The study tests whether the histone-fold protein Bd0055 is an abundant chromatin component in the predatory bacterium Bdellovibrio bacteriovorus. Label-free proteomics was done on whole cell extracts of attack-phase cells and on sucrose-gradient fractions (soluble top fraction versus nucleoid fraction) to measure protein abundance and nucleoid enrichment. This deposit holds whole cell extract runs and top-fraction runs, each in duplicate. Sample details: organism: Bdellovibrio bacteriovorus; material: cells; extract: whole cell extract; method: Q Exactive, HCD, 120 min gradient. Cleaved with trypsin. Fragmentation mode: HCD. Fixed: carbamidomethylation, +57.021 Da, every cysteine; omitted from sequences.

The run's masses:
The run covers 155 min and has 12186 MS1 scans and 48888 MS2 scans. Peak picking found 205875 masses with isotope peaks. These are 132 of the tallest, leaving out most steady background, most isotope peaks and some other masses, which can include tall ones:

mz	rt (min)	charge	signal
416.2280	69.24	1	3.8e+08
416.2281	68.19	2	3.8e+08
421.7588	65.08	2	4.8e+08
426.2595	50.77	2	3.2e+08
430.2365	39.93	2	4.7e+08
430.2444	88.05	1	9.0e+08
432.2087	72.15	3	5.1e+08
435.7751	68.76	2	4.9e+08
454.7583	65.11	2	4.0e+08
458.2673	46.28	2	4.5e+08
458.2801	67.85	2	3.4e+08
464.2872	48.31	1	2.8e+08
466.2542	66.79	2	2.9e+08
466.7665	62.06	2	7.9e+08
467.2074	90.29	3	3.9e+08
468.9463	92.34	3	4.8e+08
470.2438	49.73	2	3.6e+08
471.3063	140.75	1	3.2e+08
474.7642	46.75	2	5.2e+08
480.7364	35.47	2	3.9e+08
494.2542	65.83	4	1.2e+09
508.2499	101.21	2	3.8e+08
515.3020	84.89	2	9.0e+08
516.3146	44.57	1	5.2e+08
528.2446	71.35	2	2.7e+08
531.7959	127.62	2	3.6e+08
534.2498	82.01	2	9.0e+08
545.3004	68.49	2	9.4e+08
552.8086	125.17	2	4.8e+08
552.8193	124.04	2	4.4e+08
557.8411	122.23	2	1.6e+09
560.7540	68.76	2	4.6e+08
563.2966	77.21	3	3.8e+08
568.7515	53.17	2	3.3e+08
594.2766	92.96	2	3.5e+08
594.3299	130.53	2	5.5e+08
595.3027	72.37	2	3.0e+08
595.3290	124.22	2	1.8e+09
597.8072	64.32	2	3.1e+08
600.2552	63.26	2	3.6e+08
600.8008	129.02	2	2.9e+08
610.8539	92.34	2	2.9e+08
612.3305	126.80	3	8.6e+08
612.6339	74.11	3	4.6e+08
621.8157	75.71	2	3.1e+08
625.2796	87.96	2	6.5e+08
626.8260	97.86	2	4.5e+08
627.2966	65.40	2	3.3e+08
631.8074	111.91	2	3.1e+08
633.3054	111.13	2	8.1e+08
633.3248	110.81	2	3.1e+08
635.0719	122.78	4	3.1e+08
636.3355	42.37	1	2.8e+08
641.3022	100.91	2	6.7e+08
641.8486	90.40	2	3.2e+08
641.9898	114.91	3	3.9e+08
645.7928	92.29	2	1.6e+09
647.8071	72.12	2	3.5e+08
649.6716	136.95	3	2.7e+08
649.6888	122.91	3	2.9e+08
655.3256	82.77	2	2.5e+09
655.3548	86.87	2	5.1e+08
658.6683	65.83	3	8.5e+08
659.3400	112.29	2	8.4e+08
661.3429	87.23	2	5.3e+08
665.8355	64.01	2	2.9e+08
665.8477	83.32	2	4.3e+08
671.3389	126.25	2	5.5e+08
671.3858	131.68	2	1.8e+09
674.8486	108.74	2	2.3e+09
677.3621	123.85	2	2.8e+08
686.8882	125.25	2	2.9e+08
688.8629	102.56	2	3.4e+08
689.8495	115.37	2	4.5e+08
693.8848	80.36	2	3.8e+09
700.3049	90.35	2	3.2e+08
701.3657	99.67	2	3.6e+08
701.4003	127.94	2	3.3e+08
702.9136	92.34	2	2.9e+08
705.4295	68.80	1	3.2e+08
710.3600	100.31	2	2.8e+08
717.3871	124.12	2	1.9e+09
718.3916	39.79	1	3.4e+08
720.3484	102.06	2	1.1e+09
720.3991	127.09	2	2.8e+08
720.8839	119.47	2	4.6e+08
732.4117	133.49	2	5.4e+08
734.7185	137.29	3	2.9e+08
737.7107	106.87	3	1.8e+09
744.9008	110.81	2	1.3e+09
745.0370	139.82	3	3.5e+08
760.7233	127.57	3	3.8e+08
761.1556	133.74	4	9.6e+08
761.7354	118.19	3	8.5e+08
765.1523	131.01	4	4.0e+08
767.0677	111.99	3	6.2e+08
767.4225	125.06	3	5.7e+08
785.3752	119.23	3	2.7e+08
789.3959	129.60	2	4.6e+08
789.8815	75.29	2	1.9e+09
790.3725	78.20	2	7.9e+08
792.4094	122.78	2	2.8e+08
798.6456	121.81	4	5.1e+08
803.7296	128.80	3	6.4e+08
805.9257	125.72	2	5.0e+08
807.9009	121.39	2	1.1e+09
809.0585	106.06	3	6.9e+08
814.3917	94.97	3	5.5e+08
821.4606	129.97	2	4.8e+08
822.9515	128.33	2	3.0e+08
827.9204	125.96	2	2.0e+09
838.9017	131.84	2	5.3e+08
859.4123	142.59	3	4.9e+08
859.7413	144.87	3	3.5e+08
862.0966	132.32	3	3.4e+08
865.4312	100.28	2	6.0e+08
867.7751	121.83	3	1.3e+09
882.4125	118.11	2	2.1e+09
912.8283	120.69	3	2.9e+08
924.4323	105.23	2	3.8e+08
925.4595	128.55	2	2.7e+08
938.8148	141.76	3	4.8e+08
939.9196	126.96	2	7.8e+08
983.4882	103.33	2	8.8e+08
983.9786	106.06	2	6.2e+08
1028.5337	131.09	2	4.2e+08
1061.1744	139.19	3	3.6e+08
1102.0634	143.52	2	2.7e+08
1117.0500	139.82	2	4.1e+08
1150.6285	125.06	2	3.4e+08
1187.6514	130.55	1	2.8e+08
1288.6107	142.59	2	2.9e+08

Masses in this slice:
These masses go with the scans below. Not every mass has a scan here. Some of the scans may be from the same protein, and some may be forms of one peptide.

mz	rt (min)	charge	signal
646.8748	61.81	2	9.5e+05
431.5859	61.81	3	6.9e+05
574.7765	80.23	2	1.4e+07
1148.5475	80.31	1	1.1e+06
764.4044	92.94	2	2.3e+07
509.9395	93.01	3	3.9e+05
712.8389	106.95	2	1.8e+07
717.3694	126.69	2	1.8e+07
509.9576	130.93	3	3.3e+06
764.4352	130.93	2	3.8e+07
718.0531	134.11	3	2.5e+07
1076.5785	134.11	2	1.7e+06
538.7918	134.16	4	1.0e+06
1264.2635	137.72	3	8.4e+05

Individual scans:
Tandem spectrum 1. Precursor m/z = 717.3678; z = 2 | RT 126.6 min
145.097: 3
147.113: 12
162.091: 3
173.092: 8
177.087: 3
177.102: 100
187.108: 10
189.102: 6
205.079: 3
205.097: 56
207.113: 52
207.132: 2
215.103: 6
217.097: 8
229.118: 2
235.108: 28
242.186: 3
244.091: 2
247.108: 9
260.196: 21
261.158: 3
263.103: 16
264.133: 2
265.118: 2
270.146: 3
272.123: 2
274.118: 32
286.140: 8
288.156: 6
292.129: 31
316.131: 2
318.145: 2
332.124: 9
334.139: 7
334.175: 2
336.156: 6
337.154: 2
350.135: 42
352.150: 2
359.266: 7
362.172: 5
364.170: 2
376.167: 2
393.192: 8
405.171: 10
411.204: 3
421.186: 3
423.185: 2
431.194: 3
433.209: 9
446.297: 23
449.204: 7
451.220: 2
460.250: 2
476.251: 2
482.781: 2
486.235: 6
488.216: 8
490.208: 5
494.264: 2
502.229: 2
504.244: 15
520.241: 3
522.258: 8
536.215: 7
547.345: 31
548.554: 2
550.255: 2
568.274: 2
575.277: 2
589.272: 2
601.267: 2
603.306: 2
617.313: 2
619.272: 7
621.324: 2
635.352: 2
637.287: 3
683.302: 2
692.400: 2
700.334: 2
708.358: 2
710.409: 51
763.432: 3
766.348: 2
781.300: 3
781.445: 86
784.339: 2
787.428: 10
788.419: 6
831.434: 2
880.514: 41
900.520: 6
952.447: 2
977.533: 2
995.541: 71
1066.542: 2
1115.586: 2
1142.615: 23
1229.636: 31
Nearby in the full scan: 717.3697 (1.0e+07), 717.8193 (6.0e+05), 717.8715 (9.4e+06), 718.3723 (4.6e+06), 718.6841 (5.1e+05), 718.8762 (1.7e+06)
Peak identities: 177.102 = a2, 781.445 = y7, 995.541 = y9, 205.097 = b2, 207.113 = int. FS-CO, 710.409 = y6, 350.135 = int. SFD, 880.514 = y8, 274.118 = b3-H2O, 292.129 = b3, 1229.636 = y11, 547.345 = y5, 235.108 = int. FS, 1142.615 = y10, 446.297 = y4, 260.196 = y2, 263.103 = int. FD, 147.113 = y1, 187.108 = int. SV, 433.209 = int. FDVA, 247.108 = int. YT-H2O, 332.124 = int. SFD-H2O, 286.140 = int. DVA, 217.097 = int. FS-H2O, 359.266 = y3, 334.139 = int. YTS-H2O, 449.204 = int. SFDV, 536.215 = b5-H2O, 288.156 = int. TSV, 336.156 = int. AYT, 215.103 = int. DV, 362.172 = int. FDV, 270.146 = int. TSV-H2O, 421.186 = b4-H2O, 763.432 = y7-H2O, 242.186 = y2-H2O, 977.533 = y9-H2O, 318.145 = int. AYT-H2O, 708.358 = p-H2O++, 692.400 = y6-H2O, 423.185 = int. AYTS, 352.150 = int. YTS, 265.118 = int. YT, 334.175 = int. VAY, 264.133 = a3, 451.220 = int. YTSV
Best hit: GFSFDVAYTSVLK
Estimated probability: 99%

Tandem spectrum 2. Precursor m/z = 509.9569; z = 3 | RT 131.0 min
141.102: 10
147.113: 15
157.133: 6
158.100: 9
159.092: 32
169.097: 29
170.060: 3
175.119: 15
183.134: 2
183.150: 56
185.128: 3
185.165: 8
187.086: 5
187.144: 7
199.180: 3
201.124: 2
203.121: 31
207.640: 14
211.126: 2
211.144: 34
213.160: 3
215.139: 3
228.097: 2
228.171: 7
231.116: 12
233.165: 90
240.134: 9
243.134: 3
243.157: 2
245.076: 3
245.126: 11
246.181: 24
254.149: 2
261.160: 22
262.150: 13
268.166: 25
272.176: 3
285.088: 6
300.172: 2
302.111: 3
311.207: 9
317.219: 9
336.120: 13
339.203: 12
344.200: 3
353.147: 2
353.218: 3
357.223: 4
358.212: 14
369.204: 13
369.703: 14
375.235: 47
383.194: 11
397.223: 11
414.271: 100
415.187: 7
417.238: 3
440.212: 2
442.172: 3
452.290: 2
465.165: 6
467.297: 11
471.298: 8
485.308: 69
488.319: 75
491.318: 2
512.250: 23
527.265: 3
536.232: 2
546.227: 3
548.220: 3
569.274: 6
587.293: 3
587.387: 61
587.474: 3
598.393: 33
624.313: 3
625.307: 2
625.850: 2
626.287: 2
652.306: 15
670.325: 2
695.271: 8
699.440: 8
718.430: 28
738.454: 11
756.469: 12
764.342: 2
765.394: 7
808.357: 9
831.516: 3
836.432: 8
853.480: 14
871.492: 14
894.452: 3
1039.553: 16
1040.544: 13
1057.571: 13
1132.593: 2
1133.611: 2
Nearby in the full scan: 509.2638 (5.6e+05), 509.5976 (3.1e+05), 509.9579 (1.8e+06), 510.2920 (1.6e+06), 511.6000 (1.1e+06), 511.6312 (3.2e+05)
Peak identities: 414.271 = y4, 233.165 = a2, 485.308 = y5, 183.150 = int. LP-CO, 211.144 = int. LP, 598.393 = y6, 159.092 = immonium W, 169.097 = int. AP, 268.166 = int. PAV, 246.181 = y2, 512.250 = int. PLWD, 261.160 = b2, 1039.553 = y10-H2O, 147.113 = y1, 853.480 = y9-H2O, 871.492 = y9, 207.640 = y4++, 358.212 = b3, 1040.544 = y10-NH3, 1057.571 = y10, 756.469 = y8, 339.203 = int. APAV, 738.454 = y8-H2O, 397.223 = int. PLW, 141.102 = int. AP-CO, 317.219 = y3, 240.134 = int. APA, 699.440 = y7, 471.298 = b4, 187.144 = int. TI-CO, 228.171 = y2-H2O, 569.274 = int. PLWDG, 157.133 = int. IA-CO, 272.176 = int. LW-CO, 185.128 = int. IA, 215.139 = int. TI, 302.111 = int. WD, 353.218 = int. IAPA, 243.157 = y5++, 625.850 = y12-NH3++, 300.172 = int. LW
Best hit: FLPLWDGTIAPAVK
Estimated probability: 99%
Another precursor seems to contribute: MVYGDELMVIISR/3 at m/z 509.26, with 175.119 = y1, 231.116 = b2, 262.150 = y2, 375.235 = y3, 488.319 = y4, 587.387 = y5, 695.271 = b6, 718.430 = y6, 808.357 = b7, 831.516 = y7

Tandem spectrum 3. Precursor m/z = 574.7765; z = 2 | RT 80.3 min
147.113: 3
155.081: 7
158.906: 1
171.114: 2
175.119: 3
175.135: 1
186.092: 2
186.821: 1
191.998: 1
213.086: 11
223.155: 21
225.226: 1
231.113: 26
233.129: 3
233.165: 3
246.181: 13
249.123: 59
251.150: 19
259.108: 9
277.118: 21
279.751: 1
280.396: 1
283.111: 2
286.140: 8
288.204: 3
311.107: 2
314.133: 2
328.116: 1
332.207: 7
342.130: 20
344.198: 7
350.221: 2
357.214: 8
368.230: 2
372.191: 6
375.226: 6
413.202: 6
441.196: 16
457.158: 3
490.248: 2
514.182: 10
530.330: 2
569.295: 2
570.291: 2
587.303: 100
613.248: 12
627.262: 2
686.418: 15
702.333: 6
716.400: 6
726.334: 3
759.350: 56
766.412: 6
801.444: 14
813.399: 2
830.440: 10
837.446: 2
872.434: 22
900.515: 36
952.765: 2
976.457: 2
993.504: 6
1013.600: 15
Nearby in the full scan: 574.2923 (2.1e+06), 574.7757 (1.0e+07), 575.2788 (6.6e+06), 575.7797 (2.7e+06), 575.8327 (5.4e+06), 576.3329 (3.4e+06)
Peak identities: 587.303 = y5, 249.123 = a2, 759.350 = y7, 872.434 = y8, 277.118 = b2, 342.130 = int. PDE, 441.196 = int. PDEV, 246.181 = y2, 213.086 = int. DP, 259.108 = b2-H2O, 286.140 = int. IGD, 357.214 = y3-H2O, 372.191 = b3-H2O, 375.226 = y3, 702.333 = y6, 147.113 = y1, 457.158 = int. DPDE, 569.295 = y5-H2O, 490.248 = y4, 171.114 = int. IG, 328.116 = int. DPD
Best hit: EFIGDPDEVK
Estimated probability: 99%

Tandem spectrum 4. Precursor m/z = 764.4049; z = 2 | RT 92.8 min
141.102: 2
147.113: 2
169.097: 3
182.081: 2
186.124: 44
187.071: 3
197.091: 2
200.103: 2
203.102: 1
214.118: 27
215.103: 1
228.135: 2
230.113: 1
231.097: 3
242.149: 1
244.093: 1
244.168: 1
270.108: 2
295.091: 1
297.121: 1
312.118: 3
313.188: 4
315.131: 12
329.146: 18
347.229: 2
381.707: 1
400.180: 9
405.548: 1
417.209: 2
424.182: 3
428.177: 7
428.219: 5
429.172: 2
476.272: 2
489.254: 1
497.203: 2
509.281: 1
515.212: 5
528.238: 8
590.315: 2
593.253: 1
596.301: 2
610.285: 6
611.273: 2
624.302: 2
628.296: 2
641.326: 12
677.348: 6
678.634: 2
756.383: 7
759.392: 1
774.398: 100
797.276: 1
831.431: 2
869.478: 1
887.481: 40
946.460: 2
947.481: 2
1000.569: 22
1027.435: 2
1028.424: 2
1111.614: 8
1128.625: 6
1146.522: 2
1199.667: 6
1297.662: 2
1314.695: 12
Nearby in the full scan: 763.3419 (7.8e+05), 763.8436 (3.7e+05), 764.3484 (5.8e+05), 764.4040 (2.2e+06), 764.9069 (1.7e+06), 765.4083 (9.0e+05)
Peak identities: 774.398 = y7, 186.124 = a2, 887.481 = y8, 214.118 = b2, 1000.569 = y9, 329.146 = b3, 1314.695 = y12, 641.326 = b6, 315.131 = int. DAQ, 400.180 = b4, 528.238 = b5, 756.383 = y7-H2O, 428.177 = int. PSNE, 1199.667 = y11, 677.348 = y6, 1128.625 = y10, 515.212 = int. PSNES, 313.188 = int. AQL, 312.118 = b3-NH3, 187.071 = int. DA, 147.113 = y1, 624.302 = b6-NH3, 347.229 = y3, 628.296 = int. PSNESL, 1297.662 = y12-NH3, 200.103 = int. AQ, 476.272 = y4, 197.091 = b2-NH3, 590.315 = y5, 242.149 = int. QL, 869.478 = y8-H2O, 244.093 = int. NE, 215.103 = int. VD
Best hit: NVDAQLLPSNESLK
Estimated probability: 99%

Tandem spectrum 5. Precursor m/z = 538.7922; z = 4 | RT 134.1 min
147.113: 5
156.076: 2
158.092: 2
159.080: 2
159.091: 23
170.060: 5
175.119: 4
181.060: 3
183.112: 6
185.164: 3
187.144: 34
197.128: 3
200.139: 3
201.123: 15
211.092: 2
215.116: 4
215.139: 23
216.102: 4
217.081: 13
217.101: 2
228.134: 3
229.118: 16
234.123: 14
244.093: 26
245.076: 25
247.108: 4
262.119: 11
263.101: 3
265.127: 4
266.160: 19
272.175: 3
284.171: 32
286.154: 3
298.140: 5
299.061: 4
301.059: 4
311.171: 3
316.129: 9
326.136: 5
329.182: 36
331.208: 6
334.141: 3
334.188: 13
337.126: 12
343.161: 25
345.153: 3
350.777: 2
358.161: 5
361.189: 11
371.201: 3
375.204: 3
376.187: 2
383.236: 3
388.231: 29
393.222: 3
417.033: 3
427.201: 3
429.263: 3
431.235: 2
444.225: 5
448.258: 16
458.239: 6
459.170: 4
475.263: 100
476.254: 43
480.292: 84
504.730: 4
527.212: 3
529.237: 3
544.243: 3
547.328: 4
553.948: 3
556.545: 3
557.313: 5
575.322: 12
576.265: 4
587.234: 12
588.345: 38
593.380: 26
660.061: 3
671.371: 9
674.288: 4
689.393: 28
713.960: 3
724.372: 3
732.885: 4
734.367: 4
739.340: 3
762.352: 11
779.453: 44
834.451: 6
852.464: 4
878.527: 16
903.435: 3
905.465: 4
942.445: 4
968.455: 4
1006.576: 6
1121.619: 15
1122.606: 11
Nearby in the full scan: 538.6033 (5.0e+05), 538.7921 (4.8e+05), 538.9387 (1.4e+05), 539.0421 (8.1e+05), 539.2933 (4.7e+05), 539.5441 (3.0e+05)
Peak identities: 480.292 = y4, 779.453 = y6, 476.254 = b4, 329.182 = b3, 187.144 = a2, 284.171 = y2, 244.093 = int. DQ, 593.380 = y5, 245.076 = int. DE, 343.161 = int. VDQ, 215.139 = b2, 159.091 = immonium W, 266.160 = y2-H2O, 448.258 = a4, 878.527 = y7, 229.118 = int. LD, 201.123 = int. LD-CO, 1121.619 = y9, 234.123 = int. NF-CO, 217.081 = int. DE-CO, 334.188 = int. PVH, 575.322 = b5, 262.119 = int. NF, 361.189 = int. NFV, 671.371 = b6-NH3, 1006.576 = y8, 458.239 = b4-H2O, 557.313 = b5-H2O, 358.161 = int. LDE, 147.113 = y1, 547.328 = a5, 459.170 = int. DEVD, 732.885 = y12++, 529.237 = int. DQVW, 197.128 = b2-H2O, 228.134 = int. LN, 311.171 = b3-H2O, 375.204 = int. LNF, 383.236 = y3, 286.154 = int. VW, 724.372 = y12-NH3++, 200.139 = int. LN-CO
Best hit: TLNFVLDEVDQVWLPVHK
Estimated probability: 99%

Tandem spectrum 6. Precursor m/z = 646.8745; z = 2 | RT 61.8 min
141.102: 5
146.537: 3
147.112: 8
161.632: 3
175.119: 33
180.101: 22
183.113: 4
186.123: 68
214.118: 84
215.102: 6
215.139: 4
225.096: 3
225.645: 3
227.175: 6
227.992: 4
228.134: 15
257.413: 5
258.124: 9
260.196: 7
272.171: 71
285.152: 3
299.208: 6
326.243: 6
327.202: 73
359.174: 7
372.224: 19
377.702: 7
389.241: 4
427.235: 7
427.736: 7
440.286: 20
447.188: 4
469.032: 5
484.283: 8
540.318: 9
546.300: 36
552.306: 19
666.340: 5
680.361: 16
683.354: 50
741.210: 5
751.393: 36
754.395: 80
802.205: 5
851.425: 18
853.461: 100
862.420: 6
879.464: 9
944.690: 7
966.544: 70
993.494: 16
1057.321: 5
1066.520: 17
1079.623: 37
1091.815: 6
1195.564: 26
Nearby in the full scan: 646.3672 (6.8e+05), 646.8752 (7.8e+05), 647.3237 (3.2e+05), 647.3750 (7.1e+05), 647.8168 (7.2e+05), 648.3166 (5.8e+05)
Peak identities: 853.461 = y8, 214.118 = b2, 754.395 = y7, 327.202 = b3, 966.544 = y9, 186.123 = a2, 683.354 = y6, 1079.623 = y10, 546.300 = y5, 175.119 = y1, 440.286 = b4, 540.318 = y10++, 427.736 = y8++ 13C, 427.235 = y8++, 377.702 = y7++, 227.175 = int. LI, 299.208 = a3, 326.243 = int. VLI
Best hit: NVLIVAHGNSLR
Estimated probability: 99%

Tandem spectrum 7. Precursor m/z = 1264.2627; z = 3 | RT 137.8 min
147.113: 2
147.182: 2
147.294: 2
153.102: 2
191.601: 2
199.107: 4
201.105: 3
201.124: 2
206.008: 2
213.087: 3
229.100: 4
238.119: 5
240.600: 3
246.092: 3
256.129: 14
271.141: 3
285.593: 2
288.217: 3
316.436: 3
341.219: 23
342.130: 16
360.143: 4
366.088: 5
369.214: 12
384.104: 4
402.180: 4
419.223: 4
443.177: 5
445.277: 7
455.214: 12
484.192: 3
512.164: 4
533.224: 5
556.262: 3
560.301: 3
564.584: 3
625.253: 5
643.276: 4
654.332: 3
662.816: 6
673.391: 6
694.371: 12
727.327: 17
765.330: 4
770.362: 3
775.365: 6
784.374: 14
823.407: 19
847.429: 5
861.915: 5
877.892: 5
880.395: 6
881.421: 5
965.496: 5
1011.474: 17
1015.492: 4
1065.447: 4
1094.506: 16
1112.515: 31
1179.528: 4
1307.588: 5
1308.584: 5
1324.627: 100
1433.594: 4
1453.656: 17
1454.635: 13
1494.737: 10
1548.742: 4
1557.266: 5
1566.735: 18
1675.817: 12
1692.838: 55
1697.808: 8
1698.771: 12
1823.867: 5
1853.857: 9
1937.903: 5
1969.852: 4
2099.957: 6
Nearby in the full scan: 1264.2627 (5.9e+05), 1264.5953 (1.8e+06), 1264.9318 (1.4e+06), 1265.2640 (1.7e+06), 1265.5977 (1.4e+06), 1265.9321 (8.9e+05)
Peak identities: 1324.627 = b12, 1692.838 = y15, 1112.515 = b10, 823.407 = b7, 1566.735 = b14, 1011.474 = b9, 727.327 = b13++, 1453.656 = b13, 1094.506 = b10-H2O, 342.130 = int. PDE, 256.129 = int. PTG, 369.214 = int. PTGI, 694.371 = b6, 455.214 = int. PDEI, 1675.817 = y15-NH3, 1494.737 = y13, 1853.857 = b17, 445.277 = y4, 775.365 = b14-NH3++, 662.816 = b12++, 673.391 = y6, 1823.867 = y16, 877.892 = b16++, 238.119 = int. PTG-H2O, 443.177 = int. TPDE, 1308.584 = b12-NH3 13C, 1307.588 = b12-NH3, 1937.903 = y17, 965.496 = y8, 1548.742 = b14-H2O, 643.276 = int. PDEIMG, 765.330 = int. PMMYEL, 229.100 = int. MP, 199.107 = int. TP, 402.180 = int. MGVN, 360.143 = int. PMM, 560.301 = y5, 246.092 = int. NM, 271.141 = int. GVN, 201.105 = int. MP-CO, 213.087 = int. PD, 147.113 = y1
Best hit: ALMQHLEGMTPDEIMGVNMPTGIPMMYELDANLK
Estimated probability: 99%

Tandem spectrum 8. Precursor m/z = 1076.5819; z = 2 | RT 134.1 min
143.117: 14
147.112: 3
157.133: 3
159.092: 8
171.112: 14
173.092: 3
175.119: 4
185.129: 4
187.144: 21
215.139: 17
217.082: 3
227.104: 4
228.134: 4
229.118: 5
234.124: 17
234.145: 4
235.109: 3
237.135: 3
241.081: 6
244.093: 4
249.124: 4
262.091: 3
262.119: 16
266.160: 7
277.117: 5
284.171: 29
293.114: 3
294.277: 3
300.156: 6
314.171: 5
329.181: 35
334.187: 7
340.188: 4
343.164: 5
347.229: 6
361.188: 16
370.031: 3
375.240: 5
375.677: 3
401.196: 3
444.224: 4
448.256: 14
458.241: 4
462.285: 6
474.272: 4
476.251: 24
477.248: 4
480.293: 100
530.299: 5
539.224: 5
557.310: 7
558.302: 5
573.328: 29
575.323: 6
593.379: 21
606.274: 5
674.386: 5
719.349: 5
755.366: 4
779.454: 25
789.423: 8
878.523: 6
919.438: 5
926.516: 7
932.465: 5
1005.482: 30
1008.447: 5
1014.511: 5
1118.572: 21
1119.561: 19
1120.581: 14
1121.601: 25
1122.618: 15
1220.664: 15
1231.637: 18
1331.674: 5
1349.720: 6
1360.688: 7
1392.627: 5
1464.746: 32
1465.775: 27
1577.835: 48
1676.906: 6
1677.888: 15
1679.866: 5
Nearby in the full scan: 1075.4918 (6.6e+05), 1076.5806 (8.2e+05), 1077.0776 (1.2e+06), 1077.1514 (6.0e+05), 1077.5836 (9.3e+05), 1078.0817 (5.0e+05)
Same neutral mass as scan 5, in a different charge state and at about the same time. Shared peaks include scan 5's b5, y1, y2, y4, y5, y6, y7 and y9.
Peak identities: 480.293 = y4, 1577.835 = y13, 329.181 = b3, 1464.746 = y12, 284.171 = y2, 779.454 = y6, 1121.601 = y9, 476.251 = b4, 593.379 = y5, 187.144 = a2, 215.139 = b2, 234.124 = int. NF-CO, 262.119 = int. NF, 361.188 = int. NFV, 1220.664 = y10, 448.256 = a4, 159.092 = immonium W, 789.423 = y13++, 334.187 = int. PVH, 266.160 = y2-H2O, 557.310 = b5-H2O, 1676.906 = y14, 575.323 = b5, 878.523 = y7, 1349.720 = y11, 462.285 = y4-H2O, 1014.511 = b9-NH3, 343.164 = int. VDQ, 932.465 = b8, 229.118 = int. LD, 458.241 = b4-H2O, 474.272 = int. LNFV, 244.093 = int. DQ, 228.134 = int. LN, 147.112 = y1, 237.135 = int. VH
Best hit: TLNFVLDEVDQVWLPVHK
Estimated probability: 90%

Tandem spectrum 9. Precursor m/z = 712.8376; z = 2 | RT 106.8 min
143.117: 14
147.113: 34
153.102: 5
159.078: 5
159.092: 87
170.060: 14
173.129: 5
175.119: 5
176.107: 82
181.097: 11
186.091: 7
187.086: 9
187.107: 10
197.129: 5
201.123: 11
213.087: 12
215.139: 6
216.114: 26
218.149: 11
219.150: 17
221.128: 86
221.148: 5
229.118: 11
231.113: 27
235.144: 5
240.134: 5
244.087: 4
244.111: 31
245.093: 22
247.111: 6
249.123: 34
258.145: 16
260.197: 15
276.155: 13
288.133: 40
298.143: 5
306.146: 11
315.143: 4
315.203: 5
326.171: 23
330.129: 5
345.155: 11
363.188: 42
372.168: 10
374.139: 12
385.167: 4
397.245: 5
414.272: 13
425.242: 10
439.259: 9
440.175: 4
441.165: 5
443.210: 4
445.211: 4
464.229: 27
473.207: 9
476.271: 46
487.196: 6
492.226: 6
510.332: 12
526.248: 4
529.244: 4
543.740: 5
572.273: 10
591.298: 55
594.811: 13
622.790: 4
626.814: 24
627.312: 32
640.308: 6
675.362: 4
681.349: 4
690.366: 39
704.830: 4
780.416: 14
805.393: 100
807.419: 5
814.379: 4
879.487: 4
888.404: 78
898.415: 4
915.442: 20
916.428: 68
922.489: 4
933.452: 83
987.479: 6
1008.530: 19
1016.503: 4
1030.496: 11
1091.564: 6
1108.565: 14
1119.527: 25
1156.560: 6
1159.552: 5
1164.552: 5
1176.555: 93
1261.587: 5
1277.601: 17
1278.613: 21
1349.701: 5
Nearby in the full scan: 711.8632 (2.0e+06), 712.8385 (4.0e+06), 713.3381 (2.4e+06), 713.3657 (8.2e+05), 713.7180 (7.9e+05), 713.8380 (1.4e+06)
Peak identities: 805.393 = y7, 1176.555 = y10, 159.092 = immonium W, 221.128 = a2, 933.452 = y8, 916.428 = y8-NH3, 591.298 = y5, 476.271 = y4, 363.188 = y3, 288.133 = b3-H2O, 690.366 = y6, 249.123 = b2, 147.113 = y1, 464.229 = a4, 231.113 = b2-H2O, 1119.527 = y9, 1278.613 = y11 13C, 915.442 = y8-H2O, 1277.601 = y11, 258.145 = y2-H2O, 276.155 = y2, 345.155 = int. TGW, 306.146 = b3, 229.118 = int. DL, 201.123 = int. LS, 372.168 = int. GWQ, 487.196 = int. GWQD, 492.226 = b4, 159.078 = int. TG, 173.129 = int. LS-CO, 330.129 = int. DVD, 315.143 = int. WQ, 443.210 = int. DVDL
Best hit: FTGWQDVDLSEK
Estimated probability: 99%
Another precursor seems to contribute: GLPM(ox)EVVYEELK/2 at m/z 711.86, with 260.197 = y2, 681.349 = y5, 780.416 = y6, 879.487 = y7, 1008.530 = y8

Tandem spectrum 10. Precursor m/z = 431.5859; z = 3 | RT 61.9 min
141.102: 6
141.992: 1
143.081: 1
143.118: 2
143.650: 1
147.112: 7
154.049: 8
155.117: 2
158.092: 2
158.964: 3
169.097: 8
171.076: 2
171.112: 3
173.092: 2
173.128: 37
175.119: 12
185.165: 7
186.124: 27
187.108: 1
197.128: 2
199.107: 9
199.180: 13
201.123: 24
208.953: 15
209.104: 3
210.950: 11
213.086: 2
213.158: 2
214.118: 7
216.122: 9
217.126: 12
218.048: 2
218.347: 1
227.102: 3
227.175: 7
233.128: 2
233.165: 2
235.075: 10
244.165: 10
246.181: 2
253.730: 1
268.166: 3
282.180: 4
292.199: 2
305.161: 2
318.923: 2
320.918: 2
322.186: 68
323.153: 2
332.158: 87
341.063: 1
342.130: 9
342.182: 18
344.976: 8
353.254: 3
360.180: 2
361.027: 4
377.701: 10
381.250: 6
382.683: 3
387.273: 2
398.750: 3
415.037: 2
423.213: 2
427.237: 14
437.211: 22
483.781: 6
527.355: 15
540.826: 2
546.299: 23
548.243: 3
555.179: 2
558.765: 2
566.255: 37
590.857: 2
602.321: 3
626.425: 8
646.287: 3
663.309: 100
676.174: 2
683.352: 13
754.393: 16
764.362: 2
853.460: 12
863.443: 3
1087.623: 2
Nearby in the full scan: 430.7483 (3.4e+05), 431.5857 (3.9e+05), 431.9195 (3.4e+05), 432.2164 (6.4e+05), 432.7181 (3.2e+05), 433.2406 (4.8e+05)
The same neutral mass as scan 6, at another charge and at about the same time. The peaks in common include scan 6's b2, y1, y5, y6, y7, y7++, y8 and y8++.
Peak identities: 186.124 = a2, 546.299 = y5, 342.182 = y6++, 754.393 = y7, 427.237 = y8++, 683.352 = y6, 853.460 = y8, 175.119 = y1, 377.701 = y7++, 214.118 = b2, 483.781 = y9++, 158.092 = y1-NH3
Best hit: NVLIVAHGNSLR
Estimated probability: 99%

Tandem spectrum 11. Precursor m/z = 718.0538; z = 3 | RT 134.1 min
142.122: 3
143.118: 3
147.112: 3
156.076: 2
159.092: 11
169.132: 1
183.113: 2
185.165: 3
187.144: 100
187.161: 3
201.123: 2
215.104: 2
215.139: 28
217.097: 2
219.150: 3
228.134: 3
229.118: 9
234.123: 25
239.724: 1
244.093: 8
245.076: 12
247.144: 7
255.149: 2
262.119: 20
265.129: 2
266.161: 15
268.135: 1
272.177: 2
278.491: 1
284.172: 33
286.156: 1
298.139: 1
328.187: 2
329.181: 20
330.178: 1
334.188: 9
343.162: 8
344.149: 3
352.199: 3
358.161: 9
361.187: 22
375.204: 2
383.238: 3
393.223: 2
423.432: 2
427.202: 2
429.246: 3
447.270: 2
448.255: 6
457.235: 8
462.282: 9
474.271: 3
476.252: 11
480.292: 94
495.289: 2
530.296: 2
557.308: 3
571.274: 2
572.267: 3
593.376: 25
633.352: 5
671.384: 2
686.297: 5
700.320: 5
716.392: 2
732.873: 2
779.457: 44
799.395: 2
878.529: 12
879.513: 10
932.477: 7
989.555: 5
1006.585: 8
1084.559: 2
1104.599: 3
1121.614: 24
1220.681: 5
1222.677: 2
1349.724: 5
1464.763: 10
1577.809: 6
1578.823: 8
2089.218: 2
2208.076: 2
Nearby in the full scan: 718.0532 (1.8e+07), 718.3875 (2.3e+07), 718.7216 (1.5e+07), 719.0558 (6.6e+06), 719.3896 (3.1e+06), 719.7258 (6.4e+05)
The same neutral mass as scan 5, at another charge and at about the same time. The peaks in common include scan 5's y3, y4, y5, y6, y7, y8, y9 and y12++.
Peak identities: 187.144 = a2, 480.292 = y4, 779.457 = y6, 284.172 = y2, 215.139 = b2, 593.376 = y5, 234.123 = int. NF-CO, 1121.614 = y9, 361.187 = int. NFV, 329.181 = b3, 262.119 = int. NF, 266.161 = y2-H2O, 878.529 = y7, 245.076 = int. DE, 159.092 = immonium W, 476.252 = b4, 1464.763 = y12, 334.188 = int. PVH, 358.161 = int. LDE, 229.118 = int. LD, 462.282 = y4-H2O, 1578.823 = y13 13C, 1006.585 = y8, 244.093 = int. DQ, 343.162 = int. VDQ, 247.144 = int. FV, 932.477 = b8, 1577.809 = y13, 448.255 = a4, 989.555 = y8-NH3, 1349.724 = y11, 1220.681 = y10, 474.271 = int. LNFV, 147.112 = y1, 557.308 = b5-H2O, 383.238 = y3, 228.134 = int. LN, 1104.599 = y9-NH3, 219.150 = int. FV-CO, 201.123 = int. LD-CO, 447.270 = int. LPVH, 732.873 = y12++, 375.204 = int. LNF, 215.104 = int. VD, 671.384 = b6-NH3, 495.289 = y8-NH3++, 328.187 = int. VLD, 286.156 = int. VW
Best hit: TLNFVLDEVDQVWLPVHK
Estimated probability: 99%

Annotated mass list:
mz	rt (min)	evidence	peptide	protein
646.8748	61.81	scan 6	NVLIVAHGNSLR	gpmA
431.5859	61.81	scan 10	NVLIVAHGNSLR	gpmA
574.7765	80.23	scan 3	EFIGDPDEVK	gpmA
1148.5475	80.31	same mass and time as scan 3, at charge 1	EFIGDPDEVK	gpmA
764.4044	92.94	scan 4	NVDAQLLPSNESLK	gpmA
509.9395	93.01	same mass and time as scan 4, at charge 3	NVDAQLLPSNESLK	gpmA
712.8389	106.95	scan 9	FTGWQDVDLSEK	gpmA
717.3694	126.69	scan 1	GFSFDVAYTSVLK	gpmA
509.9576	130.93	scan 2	FLPLWDGTIAPAVK	gpmA
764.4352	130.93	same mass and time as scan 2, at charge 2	FLPLWDGTIAPAVK	gpmA
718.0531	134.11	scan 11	TLNFVLDEVDQVWLPVHK	gpmA
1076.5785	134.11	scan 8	TLNFVLDEVDQVWLPVHK	gpmA
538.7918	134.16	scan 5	TLNFVLDEVDQVWLPVHK	gpmA
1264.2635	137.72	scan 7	ALMQHLEGMTPDEIMGVNMPTGIPMMYELDANLK	gpmA

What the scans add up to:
- Scans 1, 2, 3, 4, 5, 6, 7, 8, 9, 10 and 11: 8 peptides of 2,3-bisphosphoglycerate-dependent phosphoglycerate mutase (gpmA, Q6MJP3). These scans cover residues 20-31, 47-59, 64-81, 140-153, 159-172, 176-221 and 226-235 of its 248 residues.